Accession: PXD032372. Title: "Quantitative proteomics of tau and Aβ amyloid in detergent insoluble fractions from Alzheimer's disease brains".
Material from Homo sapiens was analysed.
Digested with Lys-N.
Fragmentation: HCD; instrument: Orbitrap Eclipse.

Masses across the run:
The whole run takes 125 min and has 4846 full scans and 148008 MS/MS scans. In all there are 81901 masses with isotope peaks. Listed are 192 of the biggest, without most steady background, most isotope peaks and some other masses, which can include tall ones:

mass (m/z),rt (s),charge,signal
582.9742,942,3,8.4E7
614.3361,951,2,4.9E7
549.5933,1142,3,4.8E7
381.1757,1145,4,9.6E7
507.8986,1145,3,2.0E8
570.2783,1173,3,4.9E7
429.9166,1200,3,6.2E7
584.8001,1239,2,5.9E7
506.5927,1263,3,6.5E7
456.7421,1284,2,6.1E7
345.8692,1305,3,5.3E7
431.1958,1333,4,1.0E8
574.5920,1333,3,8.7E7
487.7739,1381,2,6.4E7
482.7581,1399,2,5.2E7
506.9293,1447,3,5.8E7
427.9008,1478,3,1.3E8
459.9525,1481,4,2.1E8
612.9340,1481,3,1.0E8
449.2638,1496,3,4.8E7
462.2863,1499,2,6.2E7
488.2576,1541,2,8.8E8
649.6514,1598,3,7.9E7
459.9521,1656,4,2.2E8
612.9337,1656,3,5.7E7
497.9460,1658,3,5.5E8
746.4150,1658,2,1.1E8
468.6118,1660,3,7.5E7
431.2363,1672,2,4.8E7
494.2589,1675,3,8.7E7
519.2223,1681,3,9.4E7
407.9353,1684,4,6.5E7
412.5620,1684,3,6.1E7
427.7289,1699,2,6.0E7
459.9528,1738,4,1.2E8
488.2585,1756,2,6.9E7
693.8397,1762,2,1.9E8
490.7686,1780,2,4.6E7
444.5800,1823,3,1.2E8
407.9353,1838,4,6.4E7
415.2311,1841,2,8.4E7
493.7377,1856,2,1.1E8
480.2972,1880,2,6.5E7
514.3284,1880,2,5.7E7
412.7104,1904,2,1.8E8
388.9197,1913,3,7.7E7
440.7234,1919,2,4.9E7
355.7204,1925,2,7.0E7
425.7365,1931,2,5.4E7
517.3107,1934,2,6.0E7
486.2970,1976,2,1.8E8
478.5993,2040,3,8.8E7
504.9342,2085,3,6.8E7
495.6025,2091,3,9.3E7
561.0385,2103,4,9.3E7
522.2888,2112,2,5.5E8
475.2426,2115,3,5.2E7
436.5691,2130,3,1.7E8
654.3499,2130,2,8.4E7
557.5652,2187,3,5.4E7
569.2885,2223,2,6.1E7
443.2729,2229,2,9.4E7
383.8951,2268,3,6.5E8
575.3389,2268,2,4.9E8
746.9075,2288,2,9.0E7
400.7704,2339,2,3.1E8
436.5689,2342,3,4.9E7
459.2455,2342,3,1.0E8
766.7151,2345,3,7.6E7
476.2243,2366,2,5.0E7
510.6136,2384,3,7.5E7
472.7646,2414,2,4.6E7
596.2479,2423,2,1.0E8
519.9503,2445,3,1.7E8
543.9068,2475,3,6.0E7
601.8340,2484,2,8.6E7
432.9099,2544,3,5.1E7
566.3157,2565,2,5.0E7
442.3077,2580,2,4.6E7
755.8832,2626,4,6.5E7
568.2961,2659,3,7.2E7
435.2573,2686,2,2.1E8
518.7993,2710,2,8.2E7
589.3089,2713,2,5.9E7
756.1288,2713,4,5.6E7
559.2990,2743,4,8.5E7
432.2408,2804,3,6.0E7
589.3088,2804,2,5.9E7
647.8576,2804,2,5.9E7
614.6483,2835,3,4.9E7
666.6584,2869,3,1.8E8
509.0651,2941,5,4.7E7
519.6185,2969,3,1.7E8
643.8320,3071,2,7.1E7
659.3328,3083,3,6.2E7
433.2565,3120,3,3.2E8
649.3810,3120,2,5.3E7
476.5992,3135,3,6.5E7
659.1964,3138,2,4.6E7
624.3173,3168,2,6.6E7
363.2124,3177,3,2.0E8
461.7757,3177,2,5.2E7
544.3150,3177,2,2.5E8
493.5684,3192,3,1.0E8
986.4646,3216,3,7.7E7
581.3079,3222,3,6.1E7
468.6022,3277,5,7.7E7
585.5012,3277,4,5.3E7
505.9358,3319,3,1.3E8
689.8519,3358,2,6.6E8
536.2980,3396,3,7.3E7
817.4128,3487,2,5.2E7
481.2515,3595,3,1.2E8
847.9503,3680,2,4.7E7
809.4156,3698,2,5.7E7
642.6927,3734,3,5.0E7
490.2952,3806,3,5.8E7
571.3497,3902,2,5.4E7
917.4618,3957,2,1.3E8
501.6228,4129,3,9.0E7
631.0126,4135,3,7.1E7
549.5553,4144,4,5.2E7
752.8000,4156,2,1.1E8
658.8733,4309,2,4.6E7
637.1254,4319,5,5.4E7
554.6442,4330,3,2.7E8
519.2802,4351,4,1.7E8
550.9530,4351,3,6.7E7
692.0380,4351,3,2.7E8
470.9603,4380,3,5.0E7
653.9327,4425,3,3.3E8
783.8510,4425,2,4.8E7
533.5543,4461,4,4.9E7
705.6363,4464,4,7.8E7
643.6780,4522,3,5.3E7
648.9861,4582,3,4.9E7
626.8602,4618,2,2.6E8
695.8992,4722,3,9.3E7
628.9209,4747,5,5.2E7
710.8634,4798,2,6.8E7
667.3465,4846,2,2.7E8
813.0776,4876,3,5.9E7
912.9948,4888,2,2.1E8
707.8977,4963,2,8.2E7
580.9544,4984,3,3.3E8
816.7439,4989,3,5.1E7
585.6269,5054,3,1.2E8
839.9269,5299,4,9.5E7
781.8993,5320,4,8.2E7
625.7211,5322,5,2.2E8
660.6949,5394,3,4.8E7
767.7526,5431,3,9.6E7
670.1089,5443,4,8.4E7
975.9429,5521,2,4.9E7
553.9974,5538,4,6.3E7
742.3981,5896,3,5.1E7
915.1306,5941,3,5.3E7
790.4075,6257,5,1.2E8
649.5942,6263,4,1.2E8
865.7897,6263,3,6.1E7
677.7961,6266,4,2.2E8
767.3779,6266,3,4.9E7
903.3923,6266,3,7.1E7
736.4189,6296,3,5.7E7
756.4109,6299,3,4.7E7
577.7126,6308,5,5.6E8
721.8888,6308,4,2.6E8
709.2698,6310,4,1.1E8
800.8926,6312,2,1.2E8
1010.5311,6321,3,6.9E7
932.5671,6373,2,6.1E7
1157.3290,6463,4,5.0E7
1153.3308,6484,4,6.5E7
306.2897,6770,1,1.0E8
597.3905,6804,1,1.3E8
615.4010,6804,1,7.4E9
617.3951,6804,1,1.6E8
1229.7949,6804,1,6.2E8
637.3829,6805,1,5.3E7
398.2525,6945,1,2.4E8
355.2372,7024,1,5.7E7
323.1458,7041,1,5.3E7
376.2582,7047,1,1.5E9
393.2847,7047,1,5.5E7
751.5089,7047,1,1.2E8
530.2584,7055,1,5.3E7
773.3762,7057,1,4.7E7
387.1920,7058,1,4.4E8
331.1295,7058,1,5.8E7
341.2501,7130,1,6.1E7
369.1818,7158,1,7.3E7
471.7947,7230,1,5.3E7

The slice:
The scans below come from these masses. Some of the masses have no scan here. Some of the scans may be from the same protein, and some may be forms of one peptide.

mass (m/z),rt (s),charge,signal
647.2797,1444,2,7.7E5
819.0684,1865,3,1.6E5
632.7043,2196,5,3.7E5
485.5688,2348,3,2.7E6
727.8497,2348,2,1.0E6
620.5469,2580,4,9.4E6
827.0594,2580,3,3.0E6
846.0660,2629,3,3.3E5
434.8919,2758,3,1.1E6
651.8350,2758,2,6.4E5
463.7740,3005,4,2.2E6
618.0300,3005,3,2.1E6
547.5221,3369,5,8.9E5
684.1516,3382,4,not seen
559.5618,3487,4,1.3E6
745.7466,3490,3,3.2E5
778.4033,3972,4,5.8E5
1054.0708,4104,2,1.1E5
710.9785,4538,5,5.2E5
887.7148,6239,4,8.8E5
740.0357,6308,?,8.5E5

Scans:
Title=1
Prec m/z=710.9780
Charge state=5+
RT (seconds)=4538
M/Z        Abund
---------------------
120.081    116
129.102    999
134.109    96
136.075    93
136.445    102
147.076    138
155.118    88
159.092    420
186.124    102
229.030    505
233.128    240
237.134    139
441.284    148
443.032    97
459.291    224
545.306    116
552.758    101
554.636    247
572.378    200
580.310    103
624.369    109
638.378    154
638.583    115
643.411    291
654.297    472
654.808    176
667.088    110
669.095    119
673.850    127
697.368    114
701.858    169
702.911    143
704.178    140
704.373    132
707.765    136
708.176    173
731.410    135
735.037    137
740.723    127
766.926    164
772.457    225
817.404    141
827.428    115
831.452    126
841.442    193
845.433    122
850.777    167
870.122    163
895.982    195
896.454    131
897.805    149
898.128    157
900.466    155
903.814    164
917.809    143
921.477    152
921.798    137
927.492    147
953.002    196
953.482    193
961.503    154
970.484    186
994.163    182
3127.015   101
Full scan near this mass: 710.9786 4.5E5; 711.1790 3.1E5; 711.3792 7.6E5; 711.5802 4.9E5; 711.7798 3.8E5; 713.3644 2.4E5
Proposed peptide: KVLRGVEVTVGHEQEEGGKWPYAGTAEAIKALGA (prob. 0.90)
From: Glutamine amidotransferase-like class 1 domain-containing protein 3, mitochondrial (GATD3, P0DPI2)
Labelled peaks: 159.09 -> imm(W); 643.41 -> y7; 554.64 -> b15+++; 772.46 -> y8; 459.29 -> y5; 572.38 -> y6; 953.00 -> b18++; 895.98 -> b16++; 850.78 -> b23+++; 766.93 -> b14++; 638.38 -> b12++; 441.28 -> b8++; 702.91 -> b13++; 147.08 -> y2; 831.45 -> b15++; 136.08 -> imm(Y)

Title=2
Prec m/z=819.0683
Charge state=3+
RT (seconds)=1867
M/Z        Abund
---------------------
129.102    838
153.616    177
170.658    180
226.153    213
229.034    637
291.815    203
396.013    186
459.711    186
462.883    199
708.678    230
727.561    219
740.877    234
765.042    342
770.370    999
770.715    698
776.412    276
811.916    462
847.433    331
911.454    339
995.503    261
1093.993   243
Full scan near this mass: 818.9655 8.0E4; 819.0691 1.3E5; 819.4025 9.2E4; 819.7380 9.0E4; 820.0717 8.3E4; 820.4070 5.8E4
Proposed peptide: KEAGGGGVGGPGAKSAAQAAAQTNSNAAG (prob. 0.90)
From: SERPINE1 mRNA-binding protein 1 (SERBP1, Q8NC51)
Labelled peaks: 770.37 -> b10; 811.92 -> b20++; 911.45 -> b22++; 847.43 -> b21++; 776.41 -> b19++; 995.50 -> b13; 740.88 -> b18++

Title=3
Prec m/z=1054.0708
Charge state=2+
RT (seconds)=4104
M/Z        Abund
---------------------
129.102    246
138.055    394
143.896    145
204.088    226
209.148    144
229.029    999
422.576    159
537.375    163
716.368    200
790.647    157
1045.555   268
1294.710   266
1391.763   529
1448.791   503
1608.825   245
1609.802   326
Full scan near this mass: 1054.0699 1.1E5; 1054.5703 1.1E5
Proposed peptide: KGTVLC[Carbamidomethyl]GPPPAVENASLIGAR (prob. 0.60)
From: Neurocan core protein (NCAN, O14594), if the peptide is right
Labelled peaks: 1391.76 -> y14; 1448.79 -> y15; 1045.56 -> precursor-NH3++; 1294.71 -> y13; 1608.83 -> y16; 716.37 -> b7

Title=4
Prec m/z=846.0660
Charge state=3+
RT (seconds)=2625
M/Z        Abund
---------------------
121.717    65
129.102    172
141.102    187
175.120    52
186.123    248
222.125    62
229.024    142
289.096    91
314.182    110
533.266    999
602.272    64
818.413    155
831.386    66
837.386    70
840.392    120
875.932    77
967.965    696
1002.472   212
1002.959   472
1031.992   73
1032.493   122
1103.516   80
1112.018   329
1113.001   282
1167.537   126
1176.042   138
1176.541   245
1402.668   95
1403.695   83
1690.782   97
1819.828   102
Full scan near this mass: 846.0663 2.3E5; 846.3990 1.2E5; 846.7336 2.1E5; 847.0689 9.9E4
Proposed peptide: [Carbamidomethyl]-KQC[Carbamidomethyl]QPSDTVC[Carbamidomethyl]ASVRITDPSSSR (prob. 0.25); or K[Carbamidomethyl]QC[Carbamidomethyl]QPSDTVC[Carbamidomethyl]ASVRITDPSSSR (prob. 0.15)
From: Lymphocyte antigen 6H (LY6H, O94772), if the peptide is right
Labelled peaks (first sequence): 533.27 -> y5; 967.97 -> y18++; 1112.02 -> y20++; 186.12 -> b1; 1176.54 -> y21++ iso1; 1002.47 -> b17++; 818.41 -> y15++; 1176.04 -> y21++; 1167.54 -> y21-NH3++; 1032.49 -> y19++ iso1; 840.39 -> precursor-NH3+++; 314.18 -> b2; 289.10 -> int. QC[Carbamidomethyl]; 1103.52 -> y20-NH3++; 875.93 -> y16++; 1031.99 -> y19++; 602.27 -> b4; 175.12 -> y1

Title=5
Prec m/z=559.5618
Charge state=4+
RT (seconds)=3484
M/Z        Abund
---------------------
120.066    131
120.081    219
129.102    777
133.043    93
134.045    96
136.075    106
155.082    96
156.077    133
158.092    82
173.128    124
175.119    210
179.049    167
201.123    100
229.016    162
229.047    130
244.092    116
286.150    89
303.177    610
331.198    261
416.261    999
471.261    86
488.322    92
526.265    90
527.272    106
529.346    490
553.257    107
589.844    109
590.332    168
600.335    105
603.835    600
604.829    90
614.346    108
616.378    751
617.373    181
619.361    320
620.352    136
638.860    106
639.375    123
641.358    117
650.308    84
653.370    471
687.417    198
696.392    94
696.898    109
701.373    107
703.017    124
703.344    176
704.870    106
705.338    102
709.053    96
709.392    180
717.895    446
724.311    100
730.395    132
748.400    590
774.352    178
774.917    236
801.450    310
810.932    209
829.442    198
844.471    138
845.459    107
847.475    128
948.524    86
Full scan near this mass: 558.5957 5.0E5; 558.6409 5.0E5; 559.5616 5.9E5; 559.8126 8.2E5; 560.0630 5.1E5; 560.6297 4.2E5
Proposed peptide: KKGTVLC[Carbamidomethyl]GPPPAVENASLIGAR (prob. 0.99)
From: Neurocan core protein (NCAN, O14594)
Labelled peaks: 416.26 -> y4; 129.10 -> b2++; 616.38 -> y6; 303.18 -> y3; 603.84 -> b12++; 529.35 -> y5; 653.37 -> b13++; 717.90 -> b14++; 801.45 -> y8; 774.92 -> b15++; 175.12 -> y1; 687.42 -> y7; 590.33 -> y12-H2O++; 844.47 -> b8; 173.13 -> int. TV-CO; 244.09 -> int. EN; 696.90 -> y14++ iso1; 638.86 -> y13-H2O++; 201.12 -> int. TV; 155.08 -> int. GP; 696.39 -> y14++; 133.04 -> imm(C(cam)); 286.15 -> y3-NH3; 471.26 -> b9++; 158.09 -> y1-NH3

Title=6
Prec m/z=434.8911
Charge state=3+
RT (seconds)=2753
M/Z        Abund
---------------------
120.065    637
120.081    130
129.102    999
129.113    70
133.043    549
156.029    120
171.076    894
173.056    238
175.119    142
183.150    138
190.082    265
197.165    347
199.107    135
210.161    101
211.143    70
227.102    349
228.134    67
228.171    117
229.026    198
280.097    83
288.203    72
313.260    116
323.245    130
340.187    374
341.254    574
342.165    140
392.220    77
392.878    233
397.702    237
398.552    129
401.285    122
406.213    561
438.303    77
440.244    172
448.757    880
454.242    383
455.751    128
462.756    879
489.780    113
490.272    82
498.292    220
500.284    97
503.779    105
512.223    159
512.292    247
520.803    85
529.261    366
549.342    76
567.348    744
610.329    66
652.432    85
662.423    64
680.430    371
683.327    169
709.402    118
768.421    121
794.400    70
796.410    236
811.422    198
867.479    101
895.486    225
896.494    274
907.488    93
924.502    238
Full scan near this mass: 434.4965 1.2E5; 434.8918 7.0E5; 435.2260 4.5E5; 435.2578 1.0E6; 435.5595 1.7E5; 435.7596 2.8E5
Proposed peptide: KWDRPQIVC[Carbamidomethyl]T (prob. 0.90)
From: Neurocan core protein (NCAN, O14594)
Labelled peaks: 462.76 -> b7++; 120.07 -> y1; 406.21 -> b6++; 133.04 -> imm(C(cam)); 454.24 -> b7-NH3++; 512.29 -> b8++; 924.50 -> b7; 397.70 -> b6-NH3++; 811.42 -> b6; 503.78 -> b8-NH3++; 907.49 -> b7-NH3; 280.10 -> y2; 794.40 -> b6-NH3; 129.11 -> imm(R)
Probable co-eluting peptide: KVIPELNG [z=2] - 190.08 -> y2; 228.17 -> b2; 341.25 -> b3; 529.26 -> y5; 567.35 -> b5; 680.43 -> b6

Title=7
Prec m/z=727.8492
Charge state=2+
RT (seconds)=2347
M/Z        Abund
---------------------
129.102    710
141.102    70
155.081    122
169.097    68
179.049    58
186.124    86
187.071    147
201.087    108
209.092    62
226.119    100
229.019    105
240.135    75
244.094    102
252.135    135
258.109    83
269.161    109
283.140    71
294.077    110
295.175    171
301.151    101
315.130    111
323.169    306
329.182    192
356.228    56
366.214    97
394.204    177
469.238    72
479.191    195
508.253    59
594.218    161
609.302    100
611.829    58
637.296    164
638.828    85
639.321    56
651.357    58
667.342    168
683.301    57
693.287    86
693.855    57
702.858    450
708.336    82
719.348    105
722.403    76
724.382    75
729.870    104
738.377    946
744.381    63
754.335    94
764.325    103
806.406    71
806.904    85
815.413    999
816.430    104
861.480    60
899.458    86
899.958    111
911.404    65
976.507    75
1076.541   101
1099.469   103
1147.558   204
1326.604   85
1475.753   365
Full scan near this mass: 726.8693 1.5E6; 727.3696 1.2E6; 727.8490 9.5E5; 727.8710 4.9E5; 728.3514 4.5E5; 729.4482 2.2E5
Proposed peptide: KNLSTFAVDGKDC[Carbamidomethyl] (prob. 0.99)
From: Glutamine amidotransferase-like class 1 domain-containing protein 3, mitochondrial (GATD3, P0DPI2)
Labelled peaks: 479.19 -> y4; 594.22 -> y5; 294.08 -> y2; 719.35 -> precursor-NH3++; 1099.47 -> y10; 764.33 -> y7; 226.12 -> b2-NH3; 693.29 -> y6; 1326.60 -> y12; 638.83 -> b12++; 976.51 -> b9; 911.40 -> y8; 861.48 -> b8; 179.05 -> y1; 356.23 -> b3

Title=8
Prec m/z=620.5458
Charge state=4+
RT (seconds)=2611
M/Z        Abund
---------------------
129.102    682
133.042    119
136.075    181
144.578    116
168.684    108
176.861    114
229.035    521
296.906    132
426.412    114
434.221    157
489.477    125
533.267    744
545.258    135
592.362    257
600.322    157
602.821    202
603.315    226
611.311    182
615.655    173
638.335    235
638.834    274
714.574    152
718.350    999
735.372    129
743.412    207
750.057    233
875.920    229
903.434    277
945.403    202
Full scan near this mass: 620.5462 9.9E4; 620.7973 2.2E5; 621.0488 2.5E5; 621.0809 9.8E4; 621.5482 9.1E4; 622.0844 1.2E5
Proposed peptide: KQC[Carbamidomethyl]QPSDTVC[Carbamidomethyl]ASVRITDPSSSR (prob. 0.90)
From: Lymphocyte antigen 6H (LY6H, O94772)
Labelled peaks: 718.35 -> y13++; 533.27 -> y5; 638.83 -> y12++ iso1; 638.34 -> y12++; 875.92 -> y16++; 945.40 -> b8; 602.82 -> y11++; 133.04 -> imm(C(cam))

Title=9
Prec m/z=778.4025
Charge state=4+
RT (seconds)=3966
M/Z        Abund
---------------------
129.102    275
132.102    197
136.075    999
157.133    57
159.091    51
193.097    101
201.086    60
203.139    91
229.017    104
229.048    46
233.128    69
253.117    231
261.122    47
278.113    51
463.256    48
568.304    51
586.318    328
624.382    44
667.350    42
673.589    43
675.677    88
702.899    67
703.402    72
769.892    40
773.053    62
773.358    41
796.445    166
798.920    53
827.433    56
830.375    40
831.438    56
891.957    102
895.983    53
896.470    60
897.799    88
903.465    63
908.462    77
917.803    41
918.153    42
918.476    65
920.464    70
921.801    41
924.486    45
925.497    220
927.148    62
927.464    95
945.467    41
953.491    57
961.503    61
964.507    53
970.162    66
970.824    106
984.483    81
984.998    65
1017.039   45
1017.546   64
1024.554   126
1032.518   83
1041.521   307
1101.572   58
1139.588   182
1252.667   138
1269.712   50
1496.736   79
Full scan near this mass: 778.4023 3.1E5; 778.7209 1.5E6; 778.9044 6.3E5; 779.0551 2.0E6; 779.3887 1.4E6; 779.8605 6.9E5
Relative to scan 1, this peptide measures about 440.27 Da lighter. The peaks in common include scan 1's b13++, b15++ and b16++. Shifted by that mass: scan 1's y6 to 132.10 (y1 here), y7 to 203.14 (y2 here).
Proposed peptide: KVLRGVEVTVGHEQEEGGKWPYAGTAEAI (prob. 0.90)
From: Glutamine amidotransferase-like class 1 domain-containing protein 3, mitochondrial (GATD3, P0DPI2)
Labelled peaks: 136.08 -> imm(Y); 132.10 -> y1; 203.14 -> y2; 703.40 -> b13++ iso1; 702.90 -> b13++; 970.16 -> b27+++; 1017.55 -> b19++ iso1; 903.47 -> b25+++; 927.15 -> b26+++; 1101.57 -> b20-NH3++; 831.44 -> b15++; 895.98 -> b16++; 159.09 -> imm(W); 1017.04 -> b19++; 924.49 -> b17++

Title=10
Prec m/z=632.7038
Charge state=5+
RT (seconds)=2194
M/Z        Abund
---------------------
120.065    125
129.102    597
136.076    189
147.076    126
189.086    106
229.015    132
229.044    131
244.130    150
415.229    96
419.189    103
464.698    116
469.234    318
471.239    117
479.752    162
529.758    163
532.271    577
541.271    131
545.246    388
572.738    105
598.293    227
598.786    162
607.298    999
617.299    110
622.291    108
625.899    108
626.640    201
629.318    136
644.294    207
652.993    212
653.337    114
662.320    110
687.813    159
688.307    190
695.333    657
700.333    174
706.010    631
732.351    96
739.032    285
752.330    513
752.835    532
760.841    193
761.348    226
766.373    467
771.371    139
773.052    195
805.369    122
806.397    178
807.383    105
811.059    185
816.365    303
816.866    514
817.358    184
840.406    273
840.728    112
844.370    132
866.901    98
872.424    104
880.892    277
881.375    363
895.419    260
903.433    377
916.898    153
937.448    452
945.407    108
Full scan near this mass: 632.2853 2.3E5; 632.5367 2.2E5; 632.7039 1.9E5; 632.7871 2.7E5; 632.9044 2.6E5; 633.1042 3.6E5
Proposed peptide: KQC[Carbamidomethyl]QPSDTVC[Carbamidomethyl]ASVRITDPSSSRKDHSVN (prob. 0.60)
From: Lymphocyte antigen 6H (LY6H, O94772), if the peptide is right
Labelled peaks: 607.30 -> y11++; 706.01 -> y19+++; 545.25 -> b4; 739.03 -> y20+++; 598.29 -> y11-H2O++; 811.06 -> y22+++; 598.79 -> y11-NH3++; 464.70 -> b8-NH3++; 945.41 -> b8; 872.42 -> y24+++
Probable co-eluting peptide: KTQEEGEERAESEQEAYLRED [z=4] - 419.19 -> y3; 532.27 -> y4; 695.33 -> y5; 766.37 -> y6; 895.42 -> y7

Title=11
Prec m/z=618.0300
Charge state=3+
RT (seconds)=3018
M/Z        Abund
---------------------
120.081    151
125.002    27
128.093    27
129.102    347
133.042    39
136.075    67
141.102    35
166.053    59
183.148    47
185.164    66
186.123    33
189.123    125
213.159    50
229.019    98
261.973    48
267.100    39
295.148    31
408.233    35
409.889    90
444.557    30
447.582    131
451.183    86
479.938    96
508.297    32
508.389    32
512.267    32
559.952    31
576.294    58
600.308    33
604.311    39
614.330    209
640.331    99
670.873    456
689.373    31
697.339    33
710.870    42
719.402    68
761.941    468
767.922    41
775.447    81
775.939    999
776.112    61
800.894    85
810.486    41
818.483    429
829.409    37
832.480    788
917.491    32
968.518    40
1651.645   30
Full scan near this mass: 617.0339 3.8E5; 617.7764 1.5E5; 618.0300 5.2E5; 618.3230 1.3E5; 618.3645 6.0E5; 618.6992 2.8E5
Proposed peptide: KVRTASGQRQDLPILVA (prob. 0.90)
From: Neurocan core protein (NCAN, O14594)
Labelled peaks: 775.94 -> b14++; 832.48 -> b15++; 670.87 -> b12++; 614.33 -> b11++; 189.12 -> y2; 719.40 -> b13++; 185.16 -> int. LV-CO; 213.16 -> int. LV

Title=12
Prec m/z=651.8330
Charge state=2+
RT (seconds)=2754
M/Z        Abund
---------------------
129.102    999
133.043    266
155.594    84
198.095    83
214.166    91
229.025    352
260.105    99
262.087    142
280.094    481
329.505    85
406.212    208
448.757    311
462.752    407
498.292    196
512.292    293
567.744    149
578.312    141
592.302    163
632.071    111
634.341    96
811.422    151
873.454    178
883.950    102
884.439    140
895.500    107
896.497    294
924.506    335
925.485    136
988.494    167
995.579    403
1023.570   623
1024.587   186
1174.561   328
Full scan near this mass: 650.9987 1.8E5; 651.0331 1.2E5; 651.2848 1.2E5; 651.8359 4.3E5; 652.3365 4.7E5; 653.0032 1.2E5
Same neutral mass as scan 6, in a different charge state and at about the same time. Shared peaks include scan 6's b6, b6++, b7, b7++, b8++ and y2.
Proposed peptide: KWDRPQIVC[Carbamidomethyl]T (prob. 0.99)
From: Neurocan core protein (NCAN, O14594)
Labelled peaks: 1023.57 -> b8; 280.09 -> y2; 462.75 -> b7++; 995.58 -> a8; 924.51 -> b7; 1174.56 -> y9; 512.29 -> b8++; 133.04 -> imm(C(cam)); 406.21 -> b6++; 873.45 -> y7; 988.49 -> y8; 592.30 -> b9++; 811.42 -> b6; 262.09 -> y2-H2O; 260.11 -> int. VC[Carbamidomethyl]

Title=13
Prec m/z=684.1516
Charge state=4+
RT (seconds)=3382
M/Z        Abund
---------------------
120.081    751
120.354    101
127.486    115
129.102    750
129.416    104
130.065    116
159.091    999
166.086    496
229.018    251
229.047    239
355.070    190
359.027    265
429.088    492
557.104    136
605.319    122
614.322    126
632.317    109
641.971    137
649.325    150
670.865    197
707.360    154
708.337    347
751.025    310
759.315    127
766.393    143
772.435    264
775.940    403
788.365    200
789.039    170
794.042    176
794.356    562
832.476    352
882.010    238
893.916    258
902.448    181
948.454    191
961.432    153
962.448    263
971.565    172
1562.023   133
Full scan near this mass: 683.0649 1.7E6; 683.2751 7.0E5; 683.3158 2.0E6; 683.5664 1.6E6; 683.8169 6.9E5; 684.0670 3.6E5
Compared with scan 11, the neutral mass is about 881.51 Da heavier. Recurring here: scan 11's b11++, b12++, b14++ and b15++.
Proposed peptide: KVRTASGQRQDLPILVAKDNVVRVA (prob. 0.90)
From: Neurocan core protein (NCAN, O14594)
Labelled peaks: 775.94 -> b14++; 832.48 -> b15++; 772.44 -> y7; 882.01 -> b16++; 670.87 -> b12++; 971.57 -> y9; 614.32 -> b11++; 605.32 -> b11-H2O++

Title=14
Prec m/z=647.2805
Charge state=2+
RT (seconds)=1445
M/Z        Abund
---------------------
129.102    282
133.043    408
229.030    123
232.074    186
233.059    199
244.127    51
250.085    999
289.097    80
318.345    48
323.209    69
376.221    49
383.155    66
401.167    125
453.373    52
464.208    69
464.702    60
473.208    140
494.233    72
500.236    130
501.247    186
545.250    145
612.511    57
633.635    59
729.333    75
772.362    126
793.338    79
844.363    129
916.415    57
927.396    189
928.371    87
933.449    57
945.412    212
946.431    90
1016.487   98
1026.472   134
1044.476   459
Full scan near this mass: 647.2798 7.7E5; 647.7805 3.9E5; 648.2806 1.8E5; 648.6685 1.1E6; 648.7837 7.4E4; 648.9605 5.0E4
Proposed peptide: KQC[Carbamidomethyl]QPSDTVC[Carbamidomethyl]A (prob. 0.99)
From: Lymphocyte antigen 6H (LY6H, O94772)
Labelled peaks: 250.09 -> y2; 1044.48 -> b9; 133.04 -> imm(C(cam)); 945.41 -> b8; 927.40 -> b8-H2O; 232.07 -> y2-H2O; 545.25 -> b4; 473.21 -> b8++; 1026.47 -> b9-H2O; 500.24 -> int. PSDTV; 844.36 -> b7; 401.17 -> int. PSDT; 1016.49 -> a9; 289.10 -> int. QC[Carbamidomethyl]; 729.33 -> b6; 464.21 -> b8-H2O++

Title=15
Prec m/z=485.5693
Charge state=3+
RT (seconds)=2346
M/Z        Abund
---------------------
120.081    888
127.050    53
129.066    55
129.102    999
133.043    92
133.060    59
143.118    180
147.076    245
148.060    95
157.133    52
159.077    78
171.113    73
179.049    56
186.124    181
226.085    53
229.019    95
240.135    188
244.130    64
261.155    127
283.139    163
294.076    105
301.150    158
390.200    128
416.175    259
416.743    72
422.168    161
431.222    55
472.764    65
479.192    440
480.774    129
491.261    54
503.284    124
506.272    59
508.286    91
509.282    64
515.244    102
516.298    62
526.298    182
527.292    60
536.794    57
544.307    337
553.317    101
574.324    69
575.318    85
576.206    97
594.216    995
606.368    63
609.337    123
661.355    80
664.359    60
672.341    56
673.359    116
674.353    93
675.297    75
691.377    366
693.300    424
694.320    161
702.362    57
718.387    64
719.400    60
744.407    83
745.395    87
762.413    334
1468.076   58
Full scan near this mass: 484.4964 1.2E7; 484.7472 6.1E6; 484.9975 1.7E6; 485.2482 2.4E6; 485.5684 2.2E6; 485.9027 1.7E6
The same neutral mass as scan 7, at another charge and at about the same time. Shared peaks include that scan's y1, y2, y4 and y5.
Proposed peptide: KNLSTFAVDGKDC[Carbamidomethyl] (prob. 0.99)
From: Glutamine amidotransferase-like class 1 domain-containing protein 3, mitochondrial (GATD3, P0DPI2)
Labelled peaks: 594.22 -> y5; 120.08 -> imm(F); 479.19 -> y4; 691.38 -> b6; 544.31 -> b5; 762.41 -> b7; 416.18 -> int. DGKD; 526.30 -> b5-H2O; 186.12 -> int. GK; 143.12 -> int. AV-CO; 422.17 -> y3; 301.15 -> int. DGK; 673.36 -> b6-H2O; 294.08 -> y2; 576.21 -> y5-H2O; 674.35 -> b6-NH3; 133.04 -> imm(C(cam)); 745.40 -> b7-NH3; 744.41 -> b7-H2O; 171.11 -> int. AV; 244.13 -> int. KD; 179.05 -> y1

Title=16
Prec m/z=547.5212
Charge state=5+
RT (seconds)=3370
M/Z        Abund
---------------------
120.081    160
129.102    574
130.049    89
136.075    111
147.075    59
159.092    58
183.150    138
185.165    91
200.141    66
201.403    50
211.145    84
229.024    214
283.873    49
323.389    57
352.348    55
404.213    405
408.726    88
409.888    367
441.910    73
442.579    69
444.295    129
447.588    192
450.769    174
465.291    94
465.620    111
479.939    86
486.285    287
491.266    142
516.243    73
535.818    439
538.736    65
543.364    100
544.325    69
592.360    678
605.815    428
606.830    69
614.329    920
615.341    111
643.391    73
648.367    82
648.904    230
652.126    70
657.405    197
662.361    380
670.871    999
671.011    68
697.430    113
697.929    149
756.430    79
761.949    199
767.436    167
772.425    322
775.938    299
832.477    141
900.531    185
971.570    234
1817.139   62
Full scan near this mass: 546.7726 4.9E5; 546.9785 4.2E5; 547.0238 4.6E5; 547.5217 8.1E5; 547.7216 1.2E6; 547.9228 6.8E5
The same neutral mass as scan 13, at another charge and at about the same time. Shared peaks include scan 13's b11++, b12++, b14++, b15++, y7 and y9.
Proposed peptide: KVRTASGQRQDLPILVAKDNVVRVA (prob. 0.99)
From: Neurocan core protein (NCAN, O14594)
Labelled peaks: 670.87 -> b12++; 614.33 -> b11++; 592.36 -> y11++; 535.82 -> y10++; 605.82 -> b11-NH3++; 662.36 -> b12-NH3++; 409.89 -> b11+++; 772.43 -> y7; 775.94 -> b14++; 486.29 -> y9++; 971.57 -> y9; 648.90 -> y12++; 657.41 -> y6; 447.59 -> b12+++; 900.53 -> y8; 450.77 -> y8++; 767.44 -> b14-NH3++; 697.93 -> y13++ iso1; 832.48 -> b15++; 444.30 -> y4; 697.43 -> y13++; 543.36 -> y5; 465.29 -> y13+++; 479.94 -> b13+++; 211.15 -> b2-NH3; 643.39 -> b6; 200.14 -> int. AK

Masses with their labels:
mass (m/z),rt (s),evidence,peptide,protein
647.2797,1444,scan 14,KQC[Carbamidomethyl]QPSDTVC[Carbamidomethyl]A,LY6H
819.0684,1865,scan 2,KEAGGGGVGGPGAKSAAQAAAQTNSNAAG,SERBP1
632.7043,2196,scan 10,KQC[Carbamidomethyl]QPSDTVC[Carbamidomethyl]ASVRITDPSSSRKDHSVN (uncertain),"LY6H, if the peptide is right"
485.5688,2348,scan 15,KNLSTFAVDGKDC[Carbamidomethyl],GATD3
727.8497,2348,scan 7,KNLSTFAVDGKDC[Carbamidomethyl],GATD3
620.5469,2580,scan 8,KQC[Carbamidomethyl]QPSDTVC[Carbamidomethyl]ASVRITDPSSSR,LY6H
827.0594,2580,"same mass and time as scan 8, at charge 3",KQC[Carbamidomethyl]QPSDTVC[Carbamidomethyl]ASVRITDPSSSR,LY6H
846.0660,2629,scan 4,[Carbamidomethyl]-KQC[Carbamidomethyl]QPSDTVC[Carbamidomethyl]ASVRITDPSSSR (only a guess),"LY6H, if the peptide is right"
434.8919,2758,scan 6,KWDRPQIVC[Carbamidomethyl]T,NCAN
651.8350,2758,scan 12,KWDRPQIVC[Carbamidomethyl]T,NCAN
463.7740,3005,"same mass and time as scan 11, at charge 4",KVRTASGQRQDLPILVA,NCAN
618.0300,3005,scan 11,KVRTASGQRQDLPILVA,NCAN
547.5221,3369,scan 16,KVRTASGQRQDLPILVAKDNVVRVA,NCAN
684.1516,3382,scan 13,KVRTASGQRQDLPILVAKDNVVRVA,NCAN
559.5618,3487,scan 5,KKGTVLC[Carbamidomethyl]GPPPAVENASLIGAR,NCAN
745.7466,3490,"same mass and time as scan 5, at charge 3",KKGTVLC[Carbamidomethyl]GPPPAVENASLIGAR,NCAN
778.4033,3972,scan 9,KVLRGVEVTVGHEQEEGGKWPYAGTAEAI,GATD3
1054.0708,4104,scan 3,KGTVLC[Carbamidomethyl]GPPPAVENASLIGAR (uncertain),"NCAN, if the peptide is right"
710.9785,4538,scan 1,KVLRGVEVTVGHEQEEGGKWPYAGTAEAIKALGA,GATD3
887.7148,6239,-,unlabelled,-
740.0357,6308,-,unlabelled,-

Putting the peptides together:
- Scans 1, 7, 9 and 15: 3 peptides of Glutamine amidotransferase-like class 1 domain-containing protein 3, mitochondrial (GATD3, P0DPI2). These scans cover residues 141-153 and 185-218 of its 268 residues.
- Scans 5, 6, 11, 12, 13 and 16: 4 peptides of Neurocan core protein (NCAN, O14594). These scans cover residues 80-104, 1209-1230 and 1263-1272 of its 1321 residues. Scan 3 may belong here too.
- Scans 8 and 14: 2 peptides of Lymphocyte antigen 6H (LY6H, O94772). These scans cover residues 43-64 of its 140 residues. Scans 4 and 10 may belong here too.